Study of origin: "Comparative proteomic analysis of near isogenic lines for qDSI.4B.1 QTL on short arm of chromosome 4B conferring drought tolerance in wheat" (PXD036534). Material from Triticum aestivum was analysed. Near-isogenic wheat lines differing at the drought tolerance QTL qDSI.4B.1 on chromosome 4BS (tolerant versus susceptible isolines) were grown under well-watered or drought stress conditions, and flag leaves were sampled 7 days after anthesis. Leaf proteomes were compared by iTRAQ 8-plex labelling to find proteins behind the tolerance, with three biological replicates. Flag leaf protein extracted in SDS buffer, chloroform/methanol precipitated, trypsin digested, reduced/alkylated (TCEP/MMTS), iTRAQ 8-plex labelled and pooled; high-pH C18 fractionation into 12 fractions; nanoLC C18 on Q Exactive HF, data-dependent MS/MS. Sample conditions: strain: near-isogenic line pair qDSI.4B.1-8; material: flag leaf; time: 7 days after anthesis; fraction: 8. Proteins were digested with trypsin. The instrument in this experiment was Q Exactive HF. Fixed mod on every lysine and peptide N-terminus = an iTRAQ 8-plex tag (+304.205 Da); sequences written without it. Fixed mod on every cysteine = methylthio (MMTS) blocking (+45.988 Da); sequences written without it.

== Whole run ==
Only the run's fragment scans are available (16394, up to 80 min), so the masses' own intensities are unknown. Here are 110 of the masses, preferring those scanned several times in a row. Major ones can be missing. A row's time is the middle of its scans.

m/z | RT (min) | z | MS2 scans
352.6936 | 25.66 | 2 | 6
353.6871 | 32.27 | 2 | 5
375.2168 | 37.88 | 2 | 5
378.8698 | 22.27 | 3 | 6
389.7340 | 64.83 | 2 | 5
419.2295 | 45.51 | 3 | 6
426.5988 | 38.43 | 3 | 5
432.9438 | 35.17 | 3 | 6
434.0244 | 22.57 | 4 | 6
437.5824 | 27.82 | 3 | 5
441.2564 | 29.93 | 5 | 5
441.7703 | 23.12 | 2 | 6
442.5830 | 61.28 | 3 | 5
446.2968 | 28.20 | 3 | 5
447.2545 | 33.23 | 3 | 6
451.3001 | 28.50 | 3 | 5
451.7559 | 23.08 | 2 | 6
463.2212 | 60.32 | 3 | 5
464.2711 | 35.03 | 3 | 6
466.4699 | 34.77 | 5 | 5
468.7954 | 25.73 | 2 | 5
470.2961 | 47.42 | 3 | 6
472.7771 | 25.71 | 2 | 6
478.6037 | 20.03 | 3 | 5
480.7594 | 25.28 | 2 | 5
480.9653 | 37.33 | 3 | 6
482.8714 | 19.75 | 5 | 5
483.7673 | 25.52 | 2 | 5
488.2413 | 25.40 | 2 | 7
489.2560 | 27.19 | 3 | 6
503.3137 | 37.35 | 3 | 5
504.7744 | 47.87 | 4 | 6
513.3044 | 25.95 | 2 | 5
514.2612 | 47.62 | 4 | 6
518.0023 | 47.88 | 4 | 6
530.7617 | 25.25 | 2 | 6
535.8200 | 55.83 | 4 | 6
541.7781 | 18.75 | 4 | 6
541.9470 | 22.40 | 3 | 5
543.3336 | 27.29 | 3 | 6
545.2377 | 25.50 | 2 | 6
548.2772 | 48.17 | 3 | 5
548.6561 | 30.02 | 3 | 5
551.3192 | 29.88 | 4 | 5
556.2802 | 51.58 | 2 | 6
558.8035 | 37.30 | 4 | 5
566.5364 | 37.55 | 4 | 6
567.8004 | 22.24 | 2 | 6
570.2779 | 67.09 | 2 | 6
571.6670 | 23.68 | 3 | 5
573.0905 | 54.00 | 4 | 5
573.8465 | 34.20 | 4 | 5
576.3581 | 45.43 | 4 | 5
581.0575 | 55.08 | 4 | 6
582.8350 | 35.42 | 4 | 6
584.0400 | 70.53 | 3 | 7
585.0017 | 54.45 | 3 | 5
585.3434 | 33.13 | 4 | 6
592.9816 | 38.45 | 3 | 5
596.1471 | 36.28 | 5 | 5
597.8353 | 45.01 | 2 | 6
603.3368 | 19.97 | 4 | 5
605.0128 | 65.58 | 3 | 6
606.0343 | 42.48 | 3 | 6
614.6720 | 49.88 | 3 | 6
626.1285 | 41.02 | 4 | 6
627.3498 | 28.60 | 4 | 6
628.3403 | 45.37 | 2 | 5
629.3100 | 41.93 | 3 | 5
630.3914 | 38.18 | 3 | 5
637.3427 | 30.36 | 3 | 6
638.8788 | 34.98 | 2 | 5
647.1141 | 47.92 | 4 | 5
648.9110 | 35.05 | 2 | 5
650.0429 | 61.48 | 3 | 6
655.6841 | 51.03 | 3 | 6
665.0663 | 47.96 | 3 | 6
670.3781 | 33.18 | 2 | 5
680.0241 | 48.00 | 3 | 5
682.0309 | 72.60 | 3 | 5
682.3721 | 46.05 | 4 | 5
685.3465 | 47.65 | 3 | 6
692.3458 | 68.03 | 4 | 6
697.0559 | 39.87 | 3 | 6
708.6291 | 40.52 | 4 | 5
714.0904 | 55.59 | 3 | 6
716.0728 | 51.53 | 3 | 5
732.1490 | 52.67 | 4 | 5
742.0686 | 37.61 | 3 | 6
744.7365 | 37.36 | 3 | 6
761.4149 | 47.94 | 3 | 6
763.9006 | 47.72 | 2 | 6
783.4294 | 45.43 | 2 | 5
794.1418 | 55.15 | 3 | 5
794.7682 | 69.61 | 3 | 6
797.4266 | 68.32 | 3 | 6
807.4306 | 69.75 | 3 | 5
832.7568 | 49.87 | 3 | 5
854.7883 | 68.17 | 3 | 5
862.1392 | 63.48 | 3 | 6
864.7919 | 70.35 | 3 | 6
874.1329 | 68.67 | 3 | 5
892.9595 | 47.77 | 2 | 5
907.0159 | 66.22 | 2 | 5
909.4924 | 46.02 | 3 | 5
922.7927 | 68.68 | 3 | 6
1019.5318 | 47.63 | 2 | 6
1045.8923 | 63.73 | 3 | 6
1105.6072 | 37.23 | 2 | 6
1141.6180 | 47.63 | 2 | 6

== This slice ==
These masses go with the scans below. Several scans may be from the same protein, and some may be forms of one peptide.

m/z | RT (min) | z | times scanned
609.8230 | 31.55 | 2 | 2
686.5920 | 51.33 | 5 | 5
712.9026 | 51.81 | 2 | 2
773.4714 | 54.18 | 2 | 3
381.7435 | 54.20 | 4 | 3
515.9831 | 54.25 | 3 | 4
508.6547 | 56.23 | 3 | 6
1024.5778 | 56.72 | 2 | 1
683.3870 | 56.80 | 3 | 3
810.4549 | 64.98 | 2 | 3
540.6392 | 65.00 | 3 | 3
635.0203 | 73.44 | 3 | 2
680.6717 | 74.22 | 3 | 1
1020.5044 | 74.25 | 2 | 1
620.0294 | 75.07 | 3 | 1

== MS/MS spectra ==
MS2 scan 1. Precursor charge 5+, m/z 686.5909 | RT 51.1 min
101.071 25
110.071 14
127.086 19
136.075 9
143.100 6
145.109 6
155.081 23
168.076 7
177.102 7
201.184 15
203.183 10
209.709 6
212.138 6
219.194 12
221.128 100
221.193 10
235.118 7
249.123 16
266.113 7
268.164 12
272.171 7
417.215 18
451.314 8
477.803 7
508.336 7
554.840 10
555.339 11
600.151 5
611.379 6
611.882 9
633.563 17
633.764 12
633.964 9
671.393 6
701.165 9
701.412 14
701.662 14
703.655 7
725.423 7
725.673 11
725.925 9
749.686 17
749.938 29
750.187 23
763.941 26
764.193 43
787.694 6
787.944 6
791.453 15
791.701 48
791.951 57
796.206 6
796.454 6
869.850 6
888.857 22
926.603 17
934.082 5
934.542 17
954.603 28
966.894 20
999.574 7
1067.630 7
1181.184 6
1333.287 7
Ranked matches: not identified

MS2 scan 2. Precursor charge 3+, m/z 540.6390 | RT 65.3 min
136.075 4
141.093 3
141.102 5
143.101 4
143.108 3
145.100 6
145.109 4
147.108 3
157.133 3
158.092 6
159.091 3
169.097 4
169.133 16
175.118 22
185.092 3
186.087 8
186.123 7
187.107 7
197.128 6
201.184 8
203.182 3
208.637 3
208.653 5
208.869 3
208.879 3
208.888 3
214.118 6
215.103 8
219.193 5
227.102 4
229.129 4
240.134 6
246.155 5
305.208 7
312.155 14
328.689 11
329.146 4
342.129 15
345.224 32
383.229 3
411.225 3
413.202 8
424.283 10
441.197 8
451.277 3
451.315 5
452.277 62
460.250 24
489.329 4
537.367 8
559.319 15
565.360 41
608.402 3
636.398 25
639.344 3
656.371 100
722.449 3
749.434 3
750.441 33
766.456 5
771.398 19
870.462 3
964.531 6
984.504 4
Ranked matches:
  FLANVDPVDVAR	firm, 99%
Source protein: Glucose-6-phosphate isomerase (LOC123187500, A0A3B5XU98)
Ion assignments: 656.371 y6, 452.277 b1, 565.360 b2, 750.441 b4, 345.224 y3, 636.398 b3, 460.250 y4, 175.118 y1, 771.398 y7, 169.133 int(PV-CO), 559.319 y5, 312.155 int(VDP), 328.689 y6²⁺, 424.283 a1, 186.087 int(AN), 215.103 int(VD), 537.367 a2, 187.107 int(VD-CO), 186.123 int(NV-CO), 214.118 int(NV), 158.092 y1-NH3, 964.531 b6, 197.128 int(PV), 246.155 y2, 229.129 y2-NH3, 984.504 y9, 329.146 int(NVD), 722.449 a4, 639.344 y6-NH3, 411.225 int(VDPV), 870.462 y8, 608.402 a3

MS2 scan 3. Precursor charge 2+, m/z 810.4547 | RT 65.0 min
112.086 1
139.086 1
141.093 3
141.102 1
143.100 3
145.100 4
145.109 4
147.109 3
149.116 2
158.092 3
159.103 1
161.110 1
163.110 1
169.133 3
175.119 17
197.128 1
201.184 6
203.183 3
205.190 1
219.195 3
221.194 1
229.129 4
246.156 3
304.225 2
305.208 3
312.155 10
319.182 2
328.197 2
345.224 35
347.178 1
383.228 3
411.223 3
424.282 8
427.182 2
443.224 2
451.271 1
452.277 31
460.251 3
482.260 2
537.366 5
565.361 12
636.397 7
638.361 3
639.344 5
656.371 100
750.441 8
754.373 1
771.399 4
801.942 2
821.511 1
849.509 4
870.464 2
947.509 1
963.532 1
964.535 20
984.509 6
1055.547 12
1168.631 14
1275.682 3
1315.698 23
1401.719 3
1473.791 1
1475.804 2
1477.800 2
Same neutral mass as scan 2, in a different charge state and at about the same time. Shared peaks include scan 2's y1, y2, y3, y4, y6, y7, y8 and y9.
Ranked matches:
  FLANVDPVDVAR	firm, 99%
Source protein: Glucose-6-phosphate isomerase (LOC123187500, A0A3B5XU98)
Ion assignments: 656.371 y6, 345.224 y3, 452.277 b1, 964.535 b6, 175.119 y1, 1168.631 y11, 565.361 b2, 1055.547 y10, 312.155 int(VDP), 750.441 b4, 424.282 a1, 636.397 b3, 984.509 y9, 639.344 y6-NH3, 537.366 a2, 849.509 b5, 771.399 y7, 229.129 y2-NH3, 1275.682 b9, 638.361 y6-H2O, 246.156 y2, 411.223 int(VDPV), 158.092 y1-NH3, 460.251 y4, 169.133 int(PV-CO), 443.224 y4-NH3, 482.260 int(PVDVA), 870.464 y8, 801.942 precursor-NH3²⁺, 427.182 int(DPVD), 328.197 y3-NH3, 754.373 y7-NH3, 112.086 immonium R-NH3, 947.509 b6-NH3, 197.128 int(PV)

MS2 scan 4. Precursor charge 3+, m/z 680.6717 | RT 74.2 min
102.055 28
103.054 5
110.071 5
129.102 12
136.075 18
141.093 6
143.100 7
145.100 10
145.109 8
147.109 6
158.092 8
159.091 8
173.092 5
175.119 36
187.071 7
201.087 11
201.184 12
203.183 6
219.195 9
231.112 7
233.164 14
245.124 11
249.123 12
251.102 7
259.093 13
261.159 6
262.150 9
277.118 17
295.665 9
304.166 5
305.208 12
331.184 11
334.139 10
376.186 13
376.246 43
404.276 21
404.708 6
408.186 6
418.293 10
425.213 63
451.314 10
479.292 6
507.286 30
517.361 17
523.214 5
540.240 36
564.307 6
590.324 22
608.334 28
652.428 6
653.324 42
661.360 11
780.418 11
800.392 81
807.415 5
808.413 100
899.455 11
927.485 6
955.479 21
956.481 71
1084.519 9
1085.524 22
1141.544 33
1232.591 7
Ranked matches:
  AMTAEFEGVFLDYSR	firm, 99%
Source protein: Glucose-6-phosphate isomerase (LOC123187500, A0A3B5XU98)
Ion assignments: 808.413 b5, 800.392 y6, 956.481 y8, 425.213 y3, 376.246 b1, 653.324 y5, 540.240 y4, 175.119 y1, 1141.544 b8, 507.286 b2, 608.334 b3, 102.055 immonium E, 590.324 b3-H2O, 1085.524 y9, 955.479 b6, 136.075 immonium Y, 277.118 int(EF), 233.164 int(FL-CO), 376.186 int(FLD), 249.123 int(EF-CO), 245.124 y2-NH3, 201.087 int(AE), 899.455 y7, 661.360 b4-H2O, 780.418 a5, 334.139 int(FEG), 1084.519 b7, 262.150 y2, 158.092 y1-NH3, 1232.591 y10, 251.102 int(YS), 187.071 int(EG), 479.292 a2, 408.186 y3-NH3, 927.485 a6, 261.159 int(FL), 304.166 int(GVF), 173.092 int(TA), 523.214 y4-NH3

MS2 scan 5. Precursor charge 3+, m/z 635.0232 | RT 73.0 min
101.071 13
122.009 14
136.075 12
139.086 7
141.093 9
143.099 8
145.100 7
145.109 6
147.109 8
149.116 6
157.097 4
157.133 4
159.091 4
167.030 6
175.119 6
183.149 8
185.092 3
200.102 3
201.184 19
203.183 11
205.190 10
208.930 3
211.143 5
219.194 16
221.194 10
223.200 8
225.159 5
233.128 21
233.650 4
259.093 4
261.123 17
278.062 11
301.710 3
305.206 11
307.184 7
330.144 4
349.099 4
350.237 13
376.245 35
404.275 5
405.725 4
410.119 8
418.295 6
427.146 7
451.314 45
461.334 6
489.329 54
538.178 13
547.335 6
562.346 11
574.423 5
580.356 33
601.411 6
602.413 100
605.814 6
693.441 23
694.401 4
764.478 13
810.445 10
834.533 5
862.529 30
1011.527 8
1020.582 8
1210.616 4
Ranked matches:
  AILPYCQALEK	firm, 99%
Source protein: a variant or close relative of Glucose-6-phosphate isomerase (LOC123187500, A0A3B5XU98)
Ion assignments: 602.413 b3, 489.329 b2, 451.314 y1, 376.245 b1, 580.356 y2, 862.529 b5, 693.441 y3, 233.128 int(PY-CO), 261.123 int(PY), 764.478 y4, 101.071 immonium Q, 538.178 int(PYCQ), 136.075 immonium Y, 278.062 int(CQ), 562.346 y2-H2O, 183.149 int(LP-CO), 1011.527 b6, 410.119 int(PYC), 461.334 a2, 834.533 a5, 574.423 a3, 211.143 int(LP), 349.099 int(CQA), 1210.616 b8, 200.102 int(QA)

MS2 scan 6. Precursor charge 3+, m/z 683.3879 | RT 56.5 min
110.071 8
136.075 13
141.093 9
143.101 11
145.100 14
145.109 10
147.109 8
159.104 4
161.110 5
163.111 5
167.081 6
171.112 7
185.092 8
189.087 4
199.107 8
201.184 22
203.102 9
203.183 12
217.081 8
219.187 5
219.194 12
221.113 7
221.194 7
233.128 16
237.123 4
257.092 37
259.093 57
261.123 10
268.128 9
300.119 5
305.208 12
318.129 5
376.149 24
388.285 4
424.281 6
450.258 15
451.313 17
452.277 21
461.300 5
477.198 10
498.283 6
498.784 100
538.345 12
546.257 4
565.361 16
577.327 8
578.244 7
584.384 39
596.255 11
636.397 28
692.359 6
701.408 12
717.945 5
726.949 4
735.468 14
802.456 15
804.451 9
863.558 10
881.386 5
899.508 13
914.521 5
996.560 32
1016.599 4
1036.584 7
Ranked matches:
  FLAVKPSTPYDTT	firm, 99%
Source protein: Glucose-6-phosphate isomerase (LOC123187500, A0A3B5XU98)
Ion assignments: 584.384 b5²⁺, 636.397 b3, 376.149 int(PYD), 452.277 b1, 565.361 b2, 735.468 b4, 136.075 immonium Y, 305.208 intact tag, 596.255 y5, 477.198 int(TPYD), 203.102 y2-H2O, 221.113 y2, 578.244 y5-H2O, 424.281 a1, 914.521 b11²⁺, 717.945 b8-H2O²⁺, 881.386 y8, 318.129 y3-H2O, 726.949 b8²⁺

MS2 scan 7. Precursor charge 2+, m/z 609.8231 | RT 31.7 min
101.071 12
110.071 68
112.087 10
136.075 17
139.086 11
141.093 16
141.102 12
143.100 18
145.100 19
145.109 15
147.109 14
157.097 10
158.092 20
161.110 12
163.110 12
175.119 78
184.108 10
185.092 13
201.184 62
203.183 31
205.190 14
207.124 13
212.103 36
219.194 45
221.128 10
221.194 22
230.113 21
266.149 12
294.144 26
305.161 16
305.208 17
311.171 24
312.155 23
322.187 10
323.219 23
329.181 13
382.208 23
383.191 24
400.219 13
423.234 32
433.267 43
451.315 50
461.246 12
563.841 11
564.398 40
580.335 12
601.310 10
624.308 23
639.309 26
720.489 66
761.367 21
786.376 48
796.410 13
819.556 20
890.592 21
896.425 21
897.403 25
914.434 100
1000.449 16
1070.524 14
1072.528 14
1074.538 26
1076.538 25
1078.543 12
Ranked matches:
  QFSETFR	firm, 98%
Source protein: Glucose-6-phosphate isomerase (LOC123187500, A0A3B5XU98)
Ion assignments: 175.119 y1, 786.376 y6, 433.267 b1, 423.234 y3, 639.309 y5, 158.092 y1-NH3, 305.161 y2-NH3, 796.410 b4, 101.071 immonium Q, 580.335 b2, 322.187 y2, 112.087 immonium R-NH3, 601.310 precursor-NH3²⁺

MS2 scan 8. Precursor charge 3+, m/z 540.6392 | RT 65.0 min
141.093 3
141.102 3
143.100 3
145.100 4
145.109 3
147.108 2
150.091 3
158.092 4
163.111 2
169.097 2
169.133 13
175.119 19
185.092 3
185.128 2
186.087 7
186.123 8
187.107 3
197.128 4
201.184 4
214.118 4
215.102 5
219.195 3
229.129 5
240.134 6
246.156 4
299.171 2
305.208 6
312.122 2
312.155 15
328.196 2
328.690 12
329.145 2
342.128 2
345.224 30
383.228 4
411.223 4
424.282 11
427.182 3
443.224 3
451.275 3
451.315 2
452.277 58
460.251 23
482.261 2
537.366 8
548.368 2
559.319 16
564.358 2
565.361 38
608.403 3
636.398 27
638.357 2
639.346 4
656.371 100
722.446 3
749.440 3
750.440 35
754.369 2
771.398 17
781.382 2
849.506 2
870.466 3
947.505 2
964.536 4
The same precursor as scan 2 and at about the same time. The peaks in common include that scan's y2, y3, y4, y5, y6, y6²⁺, y7 and y8.
Ranked matches:
  FLANVDPVDVAR	firm, 99%
Source protein: Glucose-6-phosphate isomerase (LOC123187500, A0A3B5XU98)
Ion assignments: 656.371 y6, 452.277 b1, 565.361 b2, 750.440 b4, 345.224 y3, 636.398 b3, 460.251 y4, 175.119 y1, 771.398 y7, 559.319 y5, 312.155 int(VDP), 169.133 int(PV-CO), 328.690 y6²⁺, 424.282 a1, 186.123 int(NV-CO), 537.366 a2, 186.087 int(AN), 229.129 y2-NH3, 215.102 int(VD), 158.092 y1-NH3, 246.156 y2, 197.128 int(PV), 964.536 b6, 639.346 y6-NH3, 214.118 int(NV), 411.223 int(VDPV), 443.224 y4-NH3, 187.107 int(VD-CO), 722.446 a4, 608.403 a3, 870.466 y8, 427.182 int(DPVD), 329.145 int(NVD), 947.505 b6-NH3, 482.261 int(PVDVA), 754.369 y7-NH3, 328.196 y3-NH3, 849.506 b5, 638.357 y6-H2O, 299.171 int(LAN), 185.128 int(LA)

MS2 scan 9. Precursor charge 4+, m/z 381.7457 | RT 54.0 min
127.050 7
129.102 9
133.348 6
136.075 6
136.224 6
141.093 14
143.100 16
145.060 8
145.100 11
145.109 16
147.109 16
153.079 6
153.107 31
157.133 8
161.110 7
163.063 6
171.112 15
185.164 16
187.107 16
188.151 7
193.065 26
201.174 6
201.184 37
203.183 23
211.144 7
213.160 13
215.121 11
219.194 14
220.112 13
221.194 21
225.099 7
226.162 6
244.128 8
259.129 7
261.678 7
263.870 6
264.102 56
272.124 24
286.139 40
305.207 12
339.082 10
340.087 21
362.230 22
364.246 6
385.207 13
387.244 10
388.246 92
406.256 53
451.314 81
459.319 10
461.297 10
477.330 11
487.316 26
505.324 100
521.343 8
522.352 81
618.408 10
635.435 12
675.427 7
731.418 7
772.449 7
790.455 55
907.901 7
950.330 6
Ranked matches:
  TVLGDVLAK	firm, 99%
Source protein: Oxygen-evolving enhancer protein 3, chloroplastic (CAMPLR22A2D_LOCUS2058, A0A9R1JFA6)
Ion assignments: 505.324 b2, 451.314 y1, 522.352 y2, 790.455 b5, 406.256 b1, 286.139 int(LGD), 487.316 b2-H2O, 272.124 int(GDV), 385.207 int(VLGD), 635.435 y3, 305.207 intact tag, 477.330 a2, 618.408 b3, 675.427 b4, 261.678 y2²⁺, 772.449 b5-H2O, 226.162 y1²⁺

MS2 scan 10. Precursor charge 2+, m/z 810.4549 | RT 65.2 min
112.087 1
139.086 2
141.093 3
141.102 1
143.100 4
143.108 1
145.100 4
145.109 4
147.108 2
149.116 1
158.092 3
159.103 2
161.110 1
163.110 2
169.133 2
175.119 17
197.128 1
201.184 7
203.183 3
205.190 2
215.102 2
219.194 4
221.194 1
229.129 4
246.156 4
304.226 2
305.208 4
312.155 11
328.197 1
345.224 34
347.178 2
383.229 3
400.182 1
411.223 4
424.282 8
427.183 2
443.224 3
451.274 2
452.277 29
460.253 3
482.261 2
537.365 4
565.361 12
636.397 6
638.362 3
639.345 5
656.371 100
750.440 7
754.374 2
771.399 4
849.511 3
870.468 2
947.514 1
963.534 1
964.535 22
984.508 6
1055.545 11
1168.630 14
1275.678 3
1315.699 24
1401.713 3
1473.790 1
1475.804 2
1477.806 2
The same neutral mass as scan 2, in a different charge state and at about the same time. Shared peaks include that scan's y1, y2, y3, y4, y6, y7, y8 and y9.
Ranked matches:
  FLANVDPVDVAR	firm, 99%
Source protein: Glucose-6-phosphate isomerase (LOC123187500, A0A3B5XU98)
Ion assignments: 656.371 y6, 345.224 y3, 452.277 b1, 964.535 b6, 175.119 y1, 1168.630 y11, 565.361 b2, 312.155 int(VDP), 1055.545 y10, 424.282 a1, 750.440 b4, 636.397 b3, 984.508 y9, 639.345 y6-NH3, 229.129 y2-NH3, 771.399 y7, 411.223 int(VDPV), 537.365 a2, 246.156 y2, 460.253 y4, 1275.678 b9, 849.511 b5, 638.362 y6-H2O, 158.092 y1-NH3, 443.224 y4-NH3, 482.261 int(PVDVA), 169.133 int(PV-CO), 215.102 int(VD), 754.374 y7-NH3, 427.183 int(DPVD), 870.468 y8, 112.087 immonium R-NH3, 197.128 int(PV), 947.514 b6-NH3, 328.197 y3-NH3, 400.182 int(ANVD)

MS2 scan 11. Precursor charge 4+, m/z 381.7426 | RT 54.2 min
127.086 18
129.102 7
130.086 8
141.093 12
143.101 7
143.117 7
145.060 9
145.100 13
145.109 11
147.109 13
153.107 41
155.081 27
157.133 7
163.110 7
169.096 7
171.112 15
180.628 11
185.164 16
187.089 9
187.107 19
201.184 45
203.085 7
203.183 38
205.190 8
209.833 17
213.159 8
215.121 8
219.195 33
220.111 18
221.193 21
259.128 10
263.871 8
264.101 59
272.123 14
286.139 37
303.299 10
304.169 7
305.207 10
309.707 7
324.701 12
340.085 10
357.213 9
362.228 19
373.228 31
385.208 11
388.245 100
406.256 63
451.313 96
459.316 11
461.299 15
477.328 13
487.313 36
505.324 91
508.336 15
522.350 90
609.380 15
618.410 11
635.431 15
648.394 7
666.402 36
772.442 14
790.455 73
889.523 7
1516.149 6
Same precursor as scan 9 and at about the same time. The peaks in common include that scan's b1, b2, b3, b5, y1, y2 and y3.
Ranked matches:
  TVLGDVLAK	good, 90%
Source protein: Oxygen-evolving enhancer protein 3, chloroplastic (CAMPLR22A2D_LOCUS2058, A0A9R1JFA6)
Ion assignments: 451.313 y1, 505.324 b2, 522.350 y2, 790.455 b5, 406.256 b1, 286.139 int(LGD), 487.313 b2-H2O, 635.431 y3, 772.442 b5-H2O, 272.123 int(GDV), 477.328 a2, 618.410 b3, 305.207 intact tag, 889.523 b6, 309.707 y3-NH3²⁺

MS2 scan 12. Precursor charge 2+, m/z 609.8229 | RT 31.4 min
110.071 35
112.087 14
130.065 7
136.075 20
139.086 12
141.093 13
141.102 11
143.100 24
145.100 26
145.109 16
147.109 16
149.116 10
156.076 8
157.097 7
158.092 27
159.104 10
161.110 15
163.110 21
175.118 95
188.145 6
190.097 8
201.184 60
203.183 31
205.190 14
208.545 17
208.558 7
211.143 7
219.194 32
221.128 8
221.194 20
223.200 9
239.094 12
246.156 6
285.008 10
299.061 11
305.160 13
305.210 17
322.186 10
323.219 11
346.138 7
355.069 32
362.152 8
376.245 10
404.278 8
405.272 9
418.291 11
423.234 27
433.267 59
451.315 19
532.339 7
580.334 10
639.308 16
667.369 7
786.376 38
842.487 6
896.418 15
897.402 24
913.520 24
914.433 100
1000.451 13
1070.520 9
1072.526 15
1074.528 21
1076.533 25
The same precursor as scan 7 and at about the same time. Shared peaks include that scan's b1, b2, y1, y2, y3, y5 and y6.
Ranked matches:
  QFSETFR	firm, 99%
Source protein: Glucose-6-phosphate isomerase (LOC123187500, A0A3B5XU98)
Ion assignments: 175.118 y1, 433.267 b1, 786.376 y6, 158.092 y1-NH3, 423.234 y3, 305.210 intact tag, 639.308 y5, 112.087 immonium R-NH3, 305.160 y2-NH3, 322.186 y2, 580.334 b2, 405.272 a1, 667.369 b3

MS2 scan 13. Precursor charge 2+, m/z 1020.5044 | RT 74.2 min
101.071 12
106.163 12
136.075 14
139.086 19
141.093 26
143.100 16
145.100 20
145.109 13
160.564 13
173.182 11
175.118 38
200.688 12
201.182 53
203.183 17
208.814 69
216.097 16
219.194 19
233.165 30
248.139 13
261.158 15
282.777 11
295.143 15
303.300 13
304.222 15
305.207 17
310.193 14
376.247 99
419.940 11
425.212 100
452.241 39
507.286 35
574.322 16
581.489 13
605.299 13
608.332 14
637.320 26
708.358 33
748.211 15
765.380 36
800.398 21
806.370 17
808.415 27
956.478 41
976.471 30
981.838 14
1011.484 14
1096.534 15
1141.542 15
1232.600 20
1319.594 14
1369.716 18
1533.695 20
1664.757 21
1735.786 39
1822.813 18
Same neutral mass as scan 4, in a different charge state and at about the same time. The peaks in common include that scan's b3, b5, b8, y1, y3, y6, y8 and y10.
Ranked matches:
  AMTAEFEGVFLDYSR	firm, 99%
Source protein: Glucose-6-phosphate isomerase (LOC123187500, A0A3B5XU98)
Ion assignments: 425.212 y3, 376.247 b1, 956.478 y8, 175.118 y1, 507.286 b2, 808.415 b5, 800.398 y6, 1664.757 y14, 1232.600 y10, 1533.695 y13, 1141.542 b8, 1011.484 precursor-H2O²⁺, 608.332 b3, 136.075 immonium Y

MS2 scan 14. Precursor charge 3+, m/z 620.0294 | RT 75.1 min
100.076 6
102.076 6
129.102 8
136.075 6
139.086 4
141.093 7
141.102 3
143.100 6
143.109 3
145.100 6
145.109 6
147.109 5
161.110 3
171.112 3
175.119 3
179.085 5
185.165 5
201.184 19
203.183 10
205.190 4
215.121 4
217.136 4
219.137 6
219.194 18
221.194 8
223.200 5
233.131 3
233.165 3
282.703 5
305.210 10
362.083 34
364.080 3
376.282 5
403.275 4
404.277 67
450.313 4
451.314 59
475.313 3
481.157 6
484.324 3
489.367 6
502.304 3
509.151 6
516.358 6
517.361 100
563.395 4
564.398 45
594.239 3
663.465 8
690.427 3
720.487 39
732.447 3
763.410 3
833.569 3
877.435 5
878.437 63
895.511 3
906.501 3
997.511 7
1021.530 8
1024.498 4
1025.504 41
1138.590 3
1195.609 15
Ranked matches:
  VIPCDFIGVIK	firm, 99%
Source protein: Glucose-6-phosphate isomerase (LOC123187500, A0A3B5XU98)
Ion assignments: 517.361 b2, 404.277 b1, 878.437 b5, 451.314 y1, 564.398 y2, 1025.504 b6, 720.487 y4, 362.083 int(PCD), 1195.609 b8, 305.210 intact tag, 663.465 y3, 997.511 a6, 489.367 a2, 509.151 int(PCDF), 282.703 y2²⁺, 376.282 a1, 833.569 y5, 763.410 b4, 171.112 int(IG), 1138.590 b7

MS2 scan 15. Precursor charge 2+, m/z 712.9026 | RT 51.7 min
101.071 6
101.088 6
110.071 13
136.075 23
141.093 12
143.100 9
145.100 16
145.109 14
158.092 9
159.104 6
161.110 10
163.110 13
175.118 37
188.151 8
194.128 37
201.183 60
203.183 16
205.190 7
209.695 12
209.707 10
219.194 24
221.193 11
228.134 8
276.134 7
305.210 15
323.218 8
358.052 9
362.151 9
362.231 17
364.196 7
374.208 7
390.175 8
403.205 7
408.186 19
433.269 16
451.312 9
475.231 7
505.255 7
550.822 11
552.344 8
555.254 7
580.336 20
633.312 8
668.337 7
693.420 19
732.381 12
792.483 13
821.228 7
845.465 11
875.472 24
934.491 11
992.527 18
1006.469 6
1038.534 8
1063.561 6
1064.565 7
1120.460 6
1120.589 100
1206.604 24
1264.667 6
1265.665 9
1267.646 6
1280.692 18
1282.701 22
Ranked matches:
  GAFLVQQAMR	firm, 99%
Source protein: RING-type domain-containing protein (LOC123077186, A0A3B6GR64)
Ion assignments: 175.118 y1, 580.336 b3, 693.420 b4, 992.527 y8, 362.231 b1, 433.269 b2, 305.210 intact tag, 792.483 b5, 732.381 y6, 845.465 y7, 158.092 y1-NH3, 552.344 a3, 633.312 y5, 1064.565 y9 iso1, 505.255 y4, 101.071 immonium Q, 1063.561 y9

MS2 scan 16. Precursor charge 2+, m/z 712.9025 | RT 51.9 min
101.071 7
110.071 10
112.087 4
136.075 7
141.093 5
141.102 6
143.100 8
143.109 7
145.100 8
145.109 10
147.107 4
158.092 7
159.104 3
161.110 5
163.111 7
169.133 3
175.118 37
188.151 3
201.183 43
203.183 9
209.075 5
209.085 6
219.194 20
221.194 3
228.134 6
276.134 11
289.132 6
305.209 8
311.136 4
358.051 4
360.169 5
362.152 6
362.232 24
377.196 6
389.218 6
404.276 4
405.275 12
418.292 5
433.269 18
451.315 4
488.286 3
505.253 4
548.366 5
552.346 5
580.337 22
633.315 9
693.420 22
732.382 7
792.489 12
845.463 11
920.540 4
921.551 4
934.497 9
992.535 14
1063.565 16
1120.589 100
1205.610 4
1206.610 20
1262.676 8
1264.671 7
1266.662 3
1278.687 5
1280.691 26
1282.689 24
Same precursor as scan 15 and at about the same time. The peaks in common include that scan's b5, y1, y4, y5, y6, y7, y8 and y9.
Ranked matches:
  GAFLVQQAMR	firm, 99%
Source protein: RING-type domain-containing protein (LOC123077186, A0A3B6GR64)
Ion assignments: 175.118 y1, 362.232 b1, 693.420 b4, 580.337 b3, 433.269 b2, 1063.565 y9, 992.535 y8, 792.489 b5, 405.275 a2, 845.463 y7, 633.315 y5, 305.209 intact tag, 101.071 immonium Q, 158.092 y1-NH3, 732.382 y6, 289.132 y2-NH3, 377.196 y3, 360.169 y3-NH3, 552.346 a3, 505.253 y4, 921.551 b6 iso1, 920.540 b6, 112.087 immonium R-NH3, 488.286 int(FLVQ)

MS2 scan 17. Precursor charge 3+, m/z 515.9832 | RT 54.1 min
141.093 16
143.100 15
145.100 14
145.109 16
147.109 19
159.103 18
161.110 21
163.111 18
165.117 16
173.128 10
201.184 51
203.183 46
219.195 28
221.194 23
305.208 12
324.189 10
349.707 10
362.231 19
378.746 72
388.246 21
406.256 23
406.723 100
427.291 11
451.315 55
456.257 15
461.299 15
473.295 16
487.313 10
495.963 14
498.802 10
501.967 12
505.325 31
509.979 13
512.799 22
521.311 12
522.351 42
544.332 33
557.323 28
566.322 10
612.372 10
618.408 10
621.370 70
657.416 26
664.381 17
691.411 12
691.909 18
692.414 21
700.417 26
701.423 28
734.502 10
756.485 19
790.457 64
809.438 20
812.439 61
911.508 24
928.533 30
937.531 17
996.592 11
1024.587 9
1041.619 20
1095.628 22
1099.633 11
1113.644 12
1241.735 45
Relative to scan 9, the neutral mass is about 21.97 Da heavier. Shared peaks include scan 9's b1, b2, b3, y1 and y2. Shifted by that mass: that scan's b5 to 812.439.
Ranked matches:
  TVLGDVLAK + a sodium ion in place of a proton (+21.982 Da) (site open)	good, 90%
Source protein: Oxygen-evolving enhancer protein 3, chloroplastic (CAMPLR22A2D_LOCUS2058, A0A9R1JFA6)
Ion assignments: 812.439 b5, 451.315 y1, 522.351 y2, 505.325 b2, 928.533 y6, 657.416 b4-H2O, 911.508 b6, 406.256 b1, 1095.628 b8, 512.799 y7-NH3²⁺, 1041.619 y7, 456.257 y6-NH3²⁺, 509.979 precursor-H2O³⁺, 521.311 y7²⁺, 305.208 intact tag, 996.592 a7, 618.408 b3, 734.502 y4, 487.313 b2-H2O, 1024.587 b7

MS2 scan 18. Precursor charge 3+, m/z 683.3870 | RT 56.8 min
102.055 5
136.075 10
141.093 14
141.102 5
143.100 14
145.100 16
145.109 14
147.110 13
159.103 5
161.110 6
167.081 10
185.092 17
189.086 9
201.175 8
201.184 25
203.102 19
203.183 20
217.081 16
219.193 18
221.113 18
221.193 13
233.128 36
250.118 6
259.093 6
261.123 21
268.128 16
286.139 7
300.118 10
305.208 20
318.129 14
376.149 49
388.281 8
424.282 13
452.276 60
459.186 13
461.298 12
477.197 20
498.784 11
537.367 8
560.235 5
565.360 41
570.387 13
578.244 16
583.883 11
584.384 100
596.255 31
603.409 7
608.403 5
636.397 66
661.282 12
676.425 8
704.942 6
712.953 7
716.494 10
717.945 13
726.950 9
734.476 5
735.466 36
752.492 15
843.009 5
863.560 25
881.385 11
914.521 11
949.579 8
Same precursor as scan 6 and at about the same time. Recurring here: that scan's b3, b4, b5²⁺, b8²⁺, b11²⁺, y2, y5 and y8.
Ranked matches:
  FLAVKPSTPYDTT	firm, 99%
Source protein: Glucose-6-phosphate isomerase (LOC123187500, A0A3B5XU98)
Ion assignments: 584.384 b5²⁺, 636.397 b3, 452.276 b1, 376.149 int(PYD), 565.360 b2, 233.128 int(PY-CO), 735.466 b4, 596.255 y5, 261.123 int(PY), 477.197 int(TPYD), 305.208 intact tag, 203.102 y2-H2O, 221.113 y2, 185.092 int(PS), 268.128 int(PST-H2O), 578.244 y5-H2O, 217.081 int(DT), 318.129 y3-H2O, 717.945 b8-H2O²⁺, 424.282 a1, 661.282 int(PSTPYD), 881.385 y8, 914.521 b11²⁺, 167.081 int(PS-H2O), 716.494 int(LAVK), 136.075 immonium Y, 189.086 int(ST), 726.950 b8²⁺, 537.367 a2, 676.425 b7²⁺, 603.409 int(AVK), 286.139 int(PST), 608.403 a3, 102.055 y1-H2O

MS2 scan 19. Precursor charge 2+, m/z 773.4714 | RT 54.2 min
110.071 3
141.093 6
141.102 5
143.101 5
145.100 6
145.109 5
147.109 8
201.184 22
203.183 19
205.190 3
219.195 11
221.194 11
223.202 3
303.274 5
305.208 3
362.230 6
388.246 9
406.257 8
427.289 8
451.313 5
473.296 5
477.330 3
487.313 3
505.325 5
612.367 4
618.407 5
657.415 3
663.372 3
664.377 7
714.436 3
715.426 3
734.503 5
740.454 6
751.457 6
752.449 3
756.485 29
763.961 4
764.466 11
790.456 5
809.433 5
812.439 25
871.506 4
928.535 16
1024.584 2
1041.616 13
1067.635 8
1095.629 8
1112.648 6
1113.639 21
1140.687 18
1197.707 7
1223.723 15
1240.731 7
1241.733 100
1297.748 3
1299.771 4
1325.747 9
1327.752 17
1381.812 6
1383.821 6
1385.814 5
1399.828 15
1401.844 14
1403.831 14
The same neutral mass as scan 17, in a different charge state and at about the same time. Recurring here: scan 17's b3, b5, b7, b8, y1, y4, y6 and y7.
Ranked matches:
  TVLGDVLAK with a sodium ion in place of a proton (+21.982 Da) (unlocalised)	good, 90%
Source protein: Oxygen-evolving enhancer protein 3, chloroplastic (CAMPLR22A2D_LOCUS2058, A0A9R1JFA6)
Ion assignments: 812.439 b5, 1140.687 y8, 928.535 y6, 1041.616 y7, 764.466 precursor-H2O²⁺, 1095.629 b8, 1067.635 a8, 406.257 b1, 618.407 b3, 505.325 b2, 451.313 y1, 734.503 y4, 871.506 y5, 477.330 a2, 487.313 b2-H2O, 305.208 intact tag, 657.415 b4-H2O, 1024.584 b7

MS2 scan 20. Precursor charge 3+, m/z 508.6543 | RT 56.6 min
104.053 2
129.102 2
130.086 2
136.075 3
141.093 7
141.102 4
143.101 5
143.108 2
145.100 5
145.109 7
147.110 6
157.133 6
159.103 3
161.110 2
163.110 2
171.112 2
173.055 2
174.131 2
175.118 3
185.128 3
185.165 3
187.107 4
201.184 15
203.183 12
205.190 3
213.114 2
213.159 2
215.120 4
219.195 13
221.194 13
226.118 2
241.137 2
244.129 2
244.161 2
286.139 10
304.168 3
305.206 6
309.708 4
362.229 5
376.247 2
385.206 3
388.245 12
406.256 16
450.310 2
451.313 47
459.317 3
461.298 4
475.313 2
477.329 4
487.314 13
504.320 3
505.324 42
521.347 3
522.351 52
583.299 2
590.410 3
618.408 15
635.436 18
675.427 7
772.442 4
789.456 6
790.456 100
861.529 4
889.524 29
Same neutral mass as scan 11, in a different charge state, but 2 min later. Recurring here: that scan's b1, b2, b3, b5, b6, y1, y2 and y3.
Ranked matches:
  TVLGDVLAK	good, 90%
Source protein: Oxygen-evolving enhancer protein 3, chloroplastic (CAMPLR22A2D_LOCUS2058, A0A9R1JFA6)
Ion assignments: 790.456 b5, 522.351 y2, 451.313 y1, 505.324 b2, 889.524 b6, 635.436 y3, 406.256 b1, 618.408 b3, 487.314 b2-H2O, 286.139 int(LGD), 675.427 b4, 157.133 int(LA-CO), 309.708 y3-NH3²⁺, 477.329 a2, 772.442 b5-H2O, 861.529 a6, 185.165 int(VL-CO), 590.410 a3, 385.206 int(VLGD), 185.128 int(LA), 171.112 int(LG), 173.055 int(GD), 213.159 int(VL)

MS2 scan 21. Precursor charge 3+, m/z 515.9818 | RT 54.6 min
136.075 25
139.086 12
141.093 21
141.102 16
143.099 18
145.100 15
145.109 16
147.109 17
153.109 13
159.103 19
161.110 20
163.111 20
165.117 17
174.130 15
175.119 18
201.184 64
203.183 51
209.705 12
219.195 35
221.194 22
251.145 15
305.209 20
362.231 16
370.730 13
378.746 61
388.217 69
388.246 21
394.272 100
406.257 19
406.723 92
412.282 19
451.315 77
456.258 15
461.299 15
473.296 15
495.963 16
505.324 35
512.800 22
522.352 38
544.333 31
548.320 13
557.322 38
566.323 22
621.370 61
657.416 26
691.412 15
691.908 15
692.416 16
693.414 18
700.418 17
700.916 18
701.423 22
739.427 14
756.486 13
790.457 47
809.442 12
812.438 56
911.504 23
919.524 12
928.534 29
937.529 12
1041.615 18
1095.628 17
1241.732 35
The same neutral mass and time as scan 17, whose b2, b5, b6, b8, y2, y6 and y7 recur. So it is probably the same peptide, though this scan can't settle it alone.
Ranked matches: no reliable match

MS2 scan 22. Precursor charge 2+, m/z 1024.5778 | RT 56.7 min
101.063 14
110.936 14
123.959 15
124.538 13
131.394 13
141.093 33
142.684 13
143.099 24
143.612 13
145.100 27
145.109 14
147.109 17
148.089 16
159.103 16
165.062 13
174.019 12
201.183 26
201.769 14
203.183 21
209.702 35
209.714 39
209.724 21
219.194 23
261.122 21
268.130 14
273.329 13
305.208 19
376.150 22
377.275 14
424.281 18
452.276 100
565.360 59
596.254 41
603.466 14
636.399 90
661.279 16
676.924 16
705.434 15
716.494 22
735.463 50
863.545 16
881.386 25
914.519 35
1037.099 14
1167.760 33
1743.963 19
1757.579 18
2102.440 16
The same neutral mass as scan 6, in a different charge state and at about the same time. Recurring here: scan 6's b1, b2, b3, b4, b11²⁺, y5 and y8.
Ranked matches:
  FLAVKPSTPYDTT	firm, 99%
Source protein: Glucose-6-phosphate isomerase (LOC123187500, A0A3B5XU98)
Ion assignments: 452.276 b1, 636.399 b3, 565.360 b2, 735.463 b4, 596.254 y5, 914.519 b11²⁺, 1167.760 b5, 881.386 y8, 716.494 int(LAVK), 376.150 int(PYD), 305.208 intact tag, 424.281 a1, 661.279 int(PSTPYD)

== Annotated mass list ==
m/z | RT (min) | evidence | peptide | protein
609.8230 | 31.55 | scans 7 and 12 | QFSETFR | Glucose-6-phosphate isomerase (A0A3B5XU98)
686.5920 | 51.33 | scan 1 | unlabelled | -
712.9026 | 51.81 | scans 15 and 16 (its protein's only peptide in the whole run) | GAFLVQQAMR | RING-type domain-containing protein (A0A3B6GR64) (rests on one peptide)
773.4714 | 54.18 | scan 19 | TVLGDVLAK with a sodium ion in place of a proton (+21.982 Da) (unlocalised) | Oxygen-evolving enhancer protein 3, chloroplastic (A0A9R1JFA6)
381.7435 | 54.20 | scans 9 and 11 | TVLGDVLAK | Oxygen-evolving enhancer protein 3, chloroplastic (A0A9R1JFA6)
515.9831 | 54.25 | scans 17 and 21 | TVLGDVLAK with a sodium ion in place of a proton (+21.982 Da) (unlocalised) | Oxygen-evolving enhancer protein 3, chloroplastic (A0A9R1JFA6)
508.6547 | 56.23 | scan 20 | TVLGDVLAK | Oxygen-evolving enhancer protein 3, chloroplastic (A0A9R1JFA6)
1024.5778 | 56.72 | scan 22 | FLAVKPSTPYDTT | Glucose-6-phosphate isomerase (A0A3B5XU98)
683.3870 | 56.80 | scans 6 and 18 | FLAVKPSTPYDTT | Glucose-6-phosphate isomerase (A0A3B5XU98)
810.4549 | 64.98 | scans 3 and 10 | FLANVDPVDVAR | Glucose-6-phosphate isomerase (A0A3B5XU98)
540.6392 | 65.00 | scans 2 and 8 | FLANVDPVDVAR | Glucose-6-phosphate isomerase (A0A3B5XU98)
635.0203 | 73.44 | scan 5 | AILPYCQALEK | a variant or close relative of Glucose-6-phosphate isomerase (A0A3B5XU98)
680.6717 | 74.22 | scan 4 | AMTAEFEGVFLDYSR | Glucose-6-phosphate isomerase (A0A3B5XU98)
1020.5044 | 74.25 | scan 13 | AMTAEFEGVFLDYSR | Glucose-6-phosphate isomerase (A0A3B5XU98)
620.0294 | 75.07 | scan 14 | VIPCDFIGVIK | Glucose-6-phosphate isomerase (A0A3B5XU98)

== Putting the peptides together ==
- Scans 2, 3, 4, 5, 6, 7, 8, 10, 12, 13, 14, 18 and 22: 6 peptides of Glucose-6-phosphate isomerase (LOC123187500, A0A3B5XU98) or of its close relatives.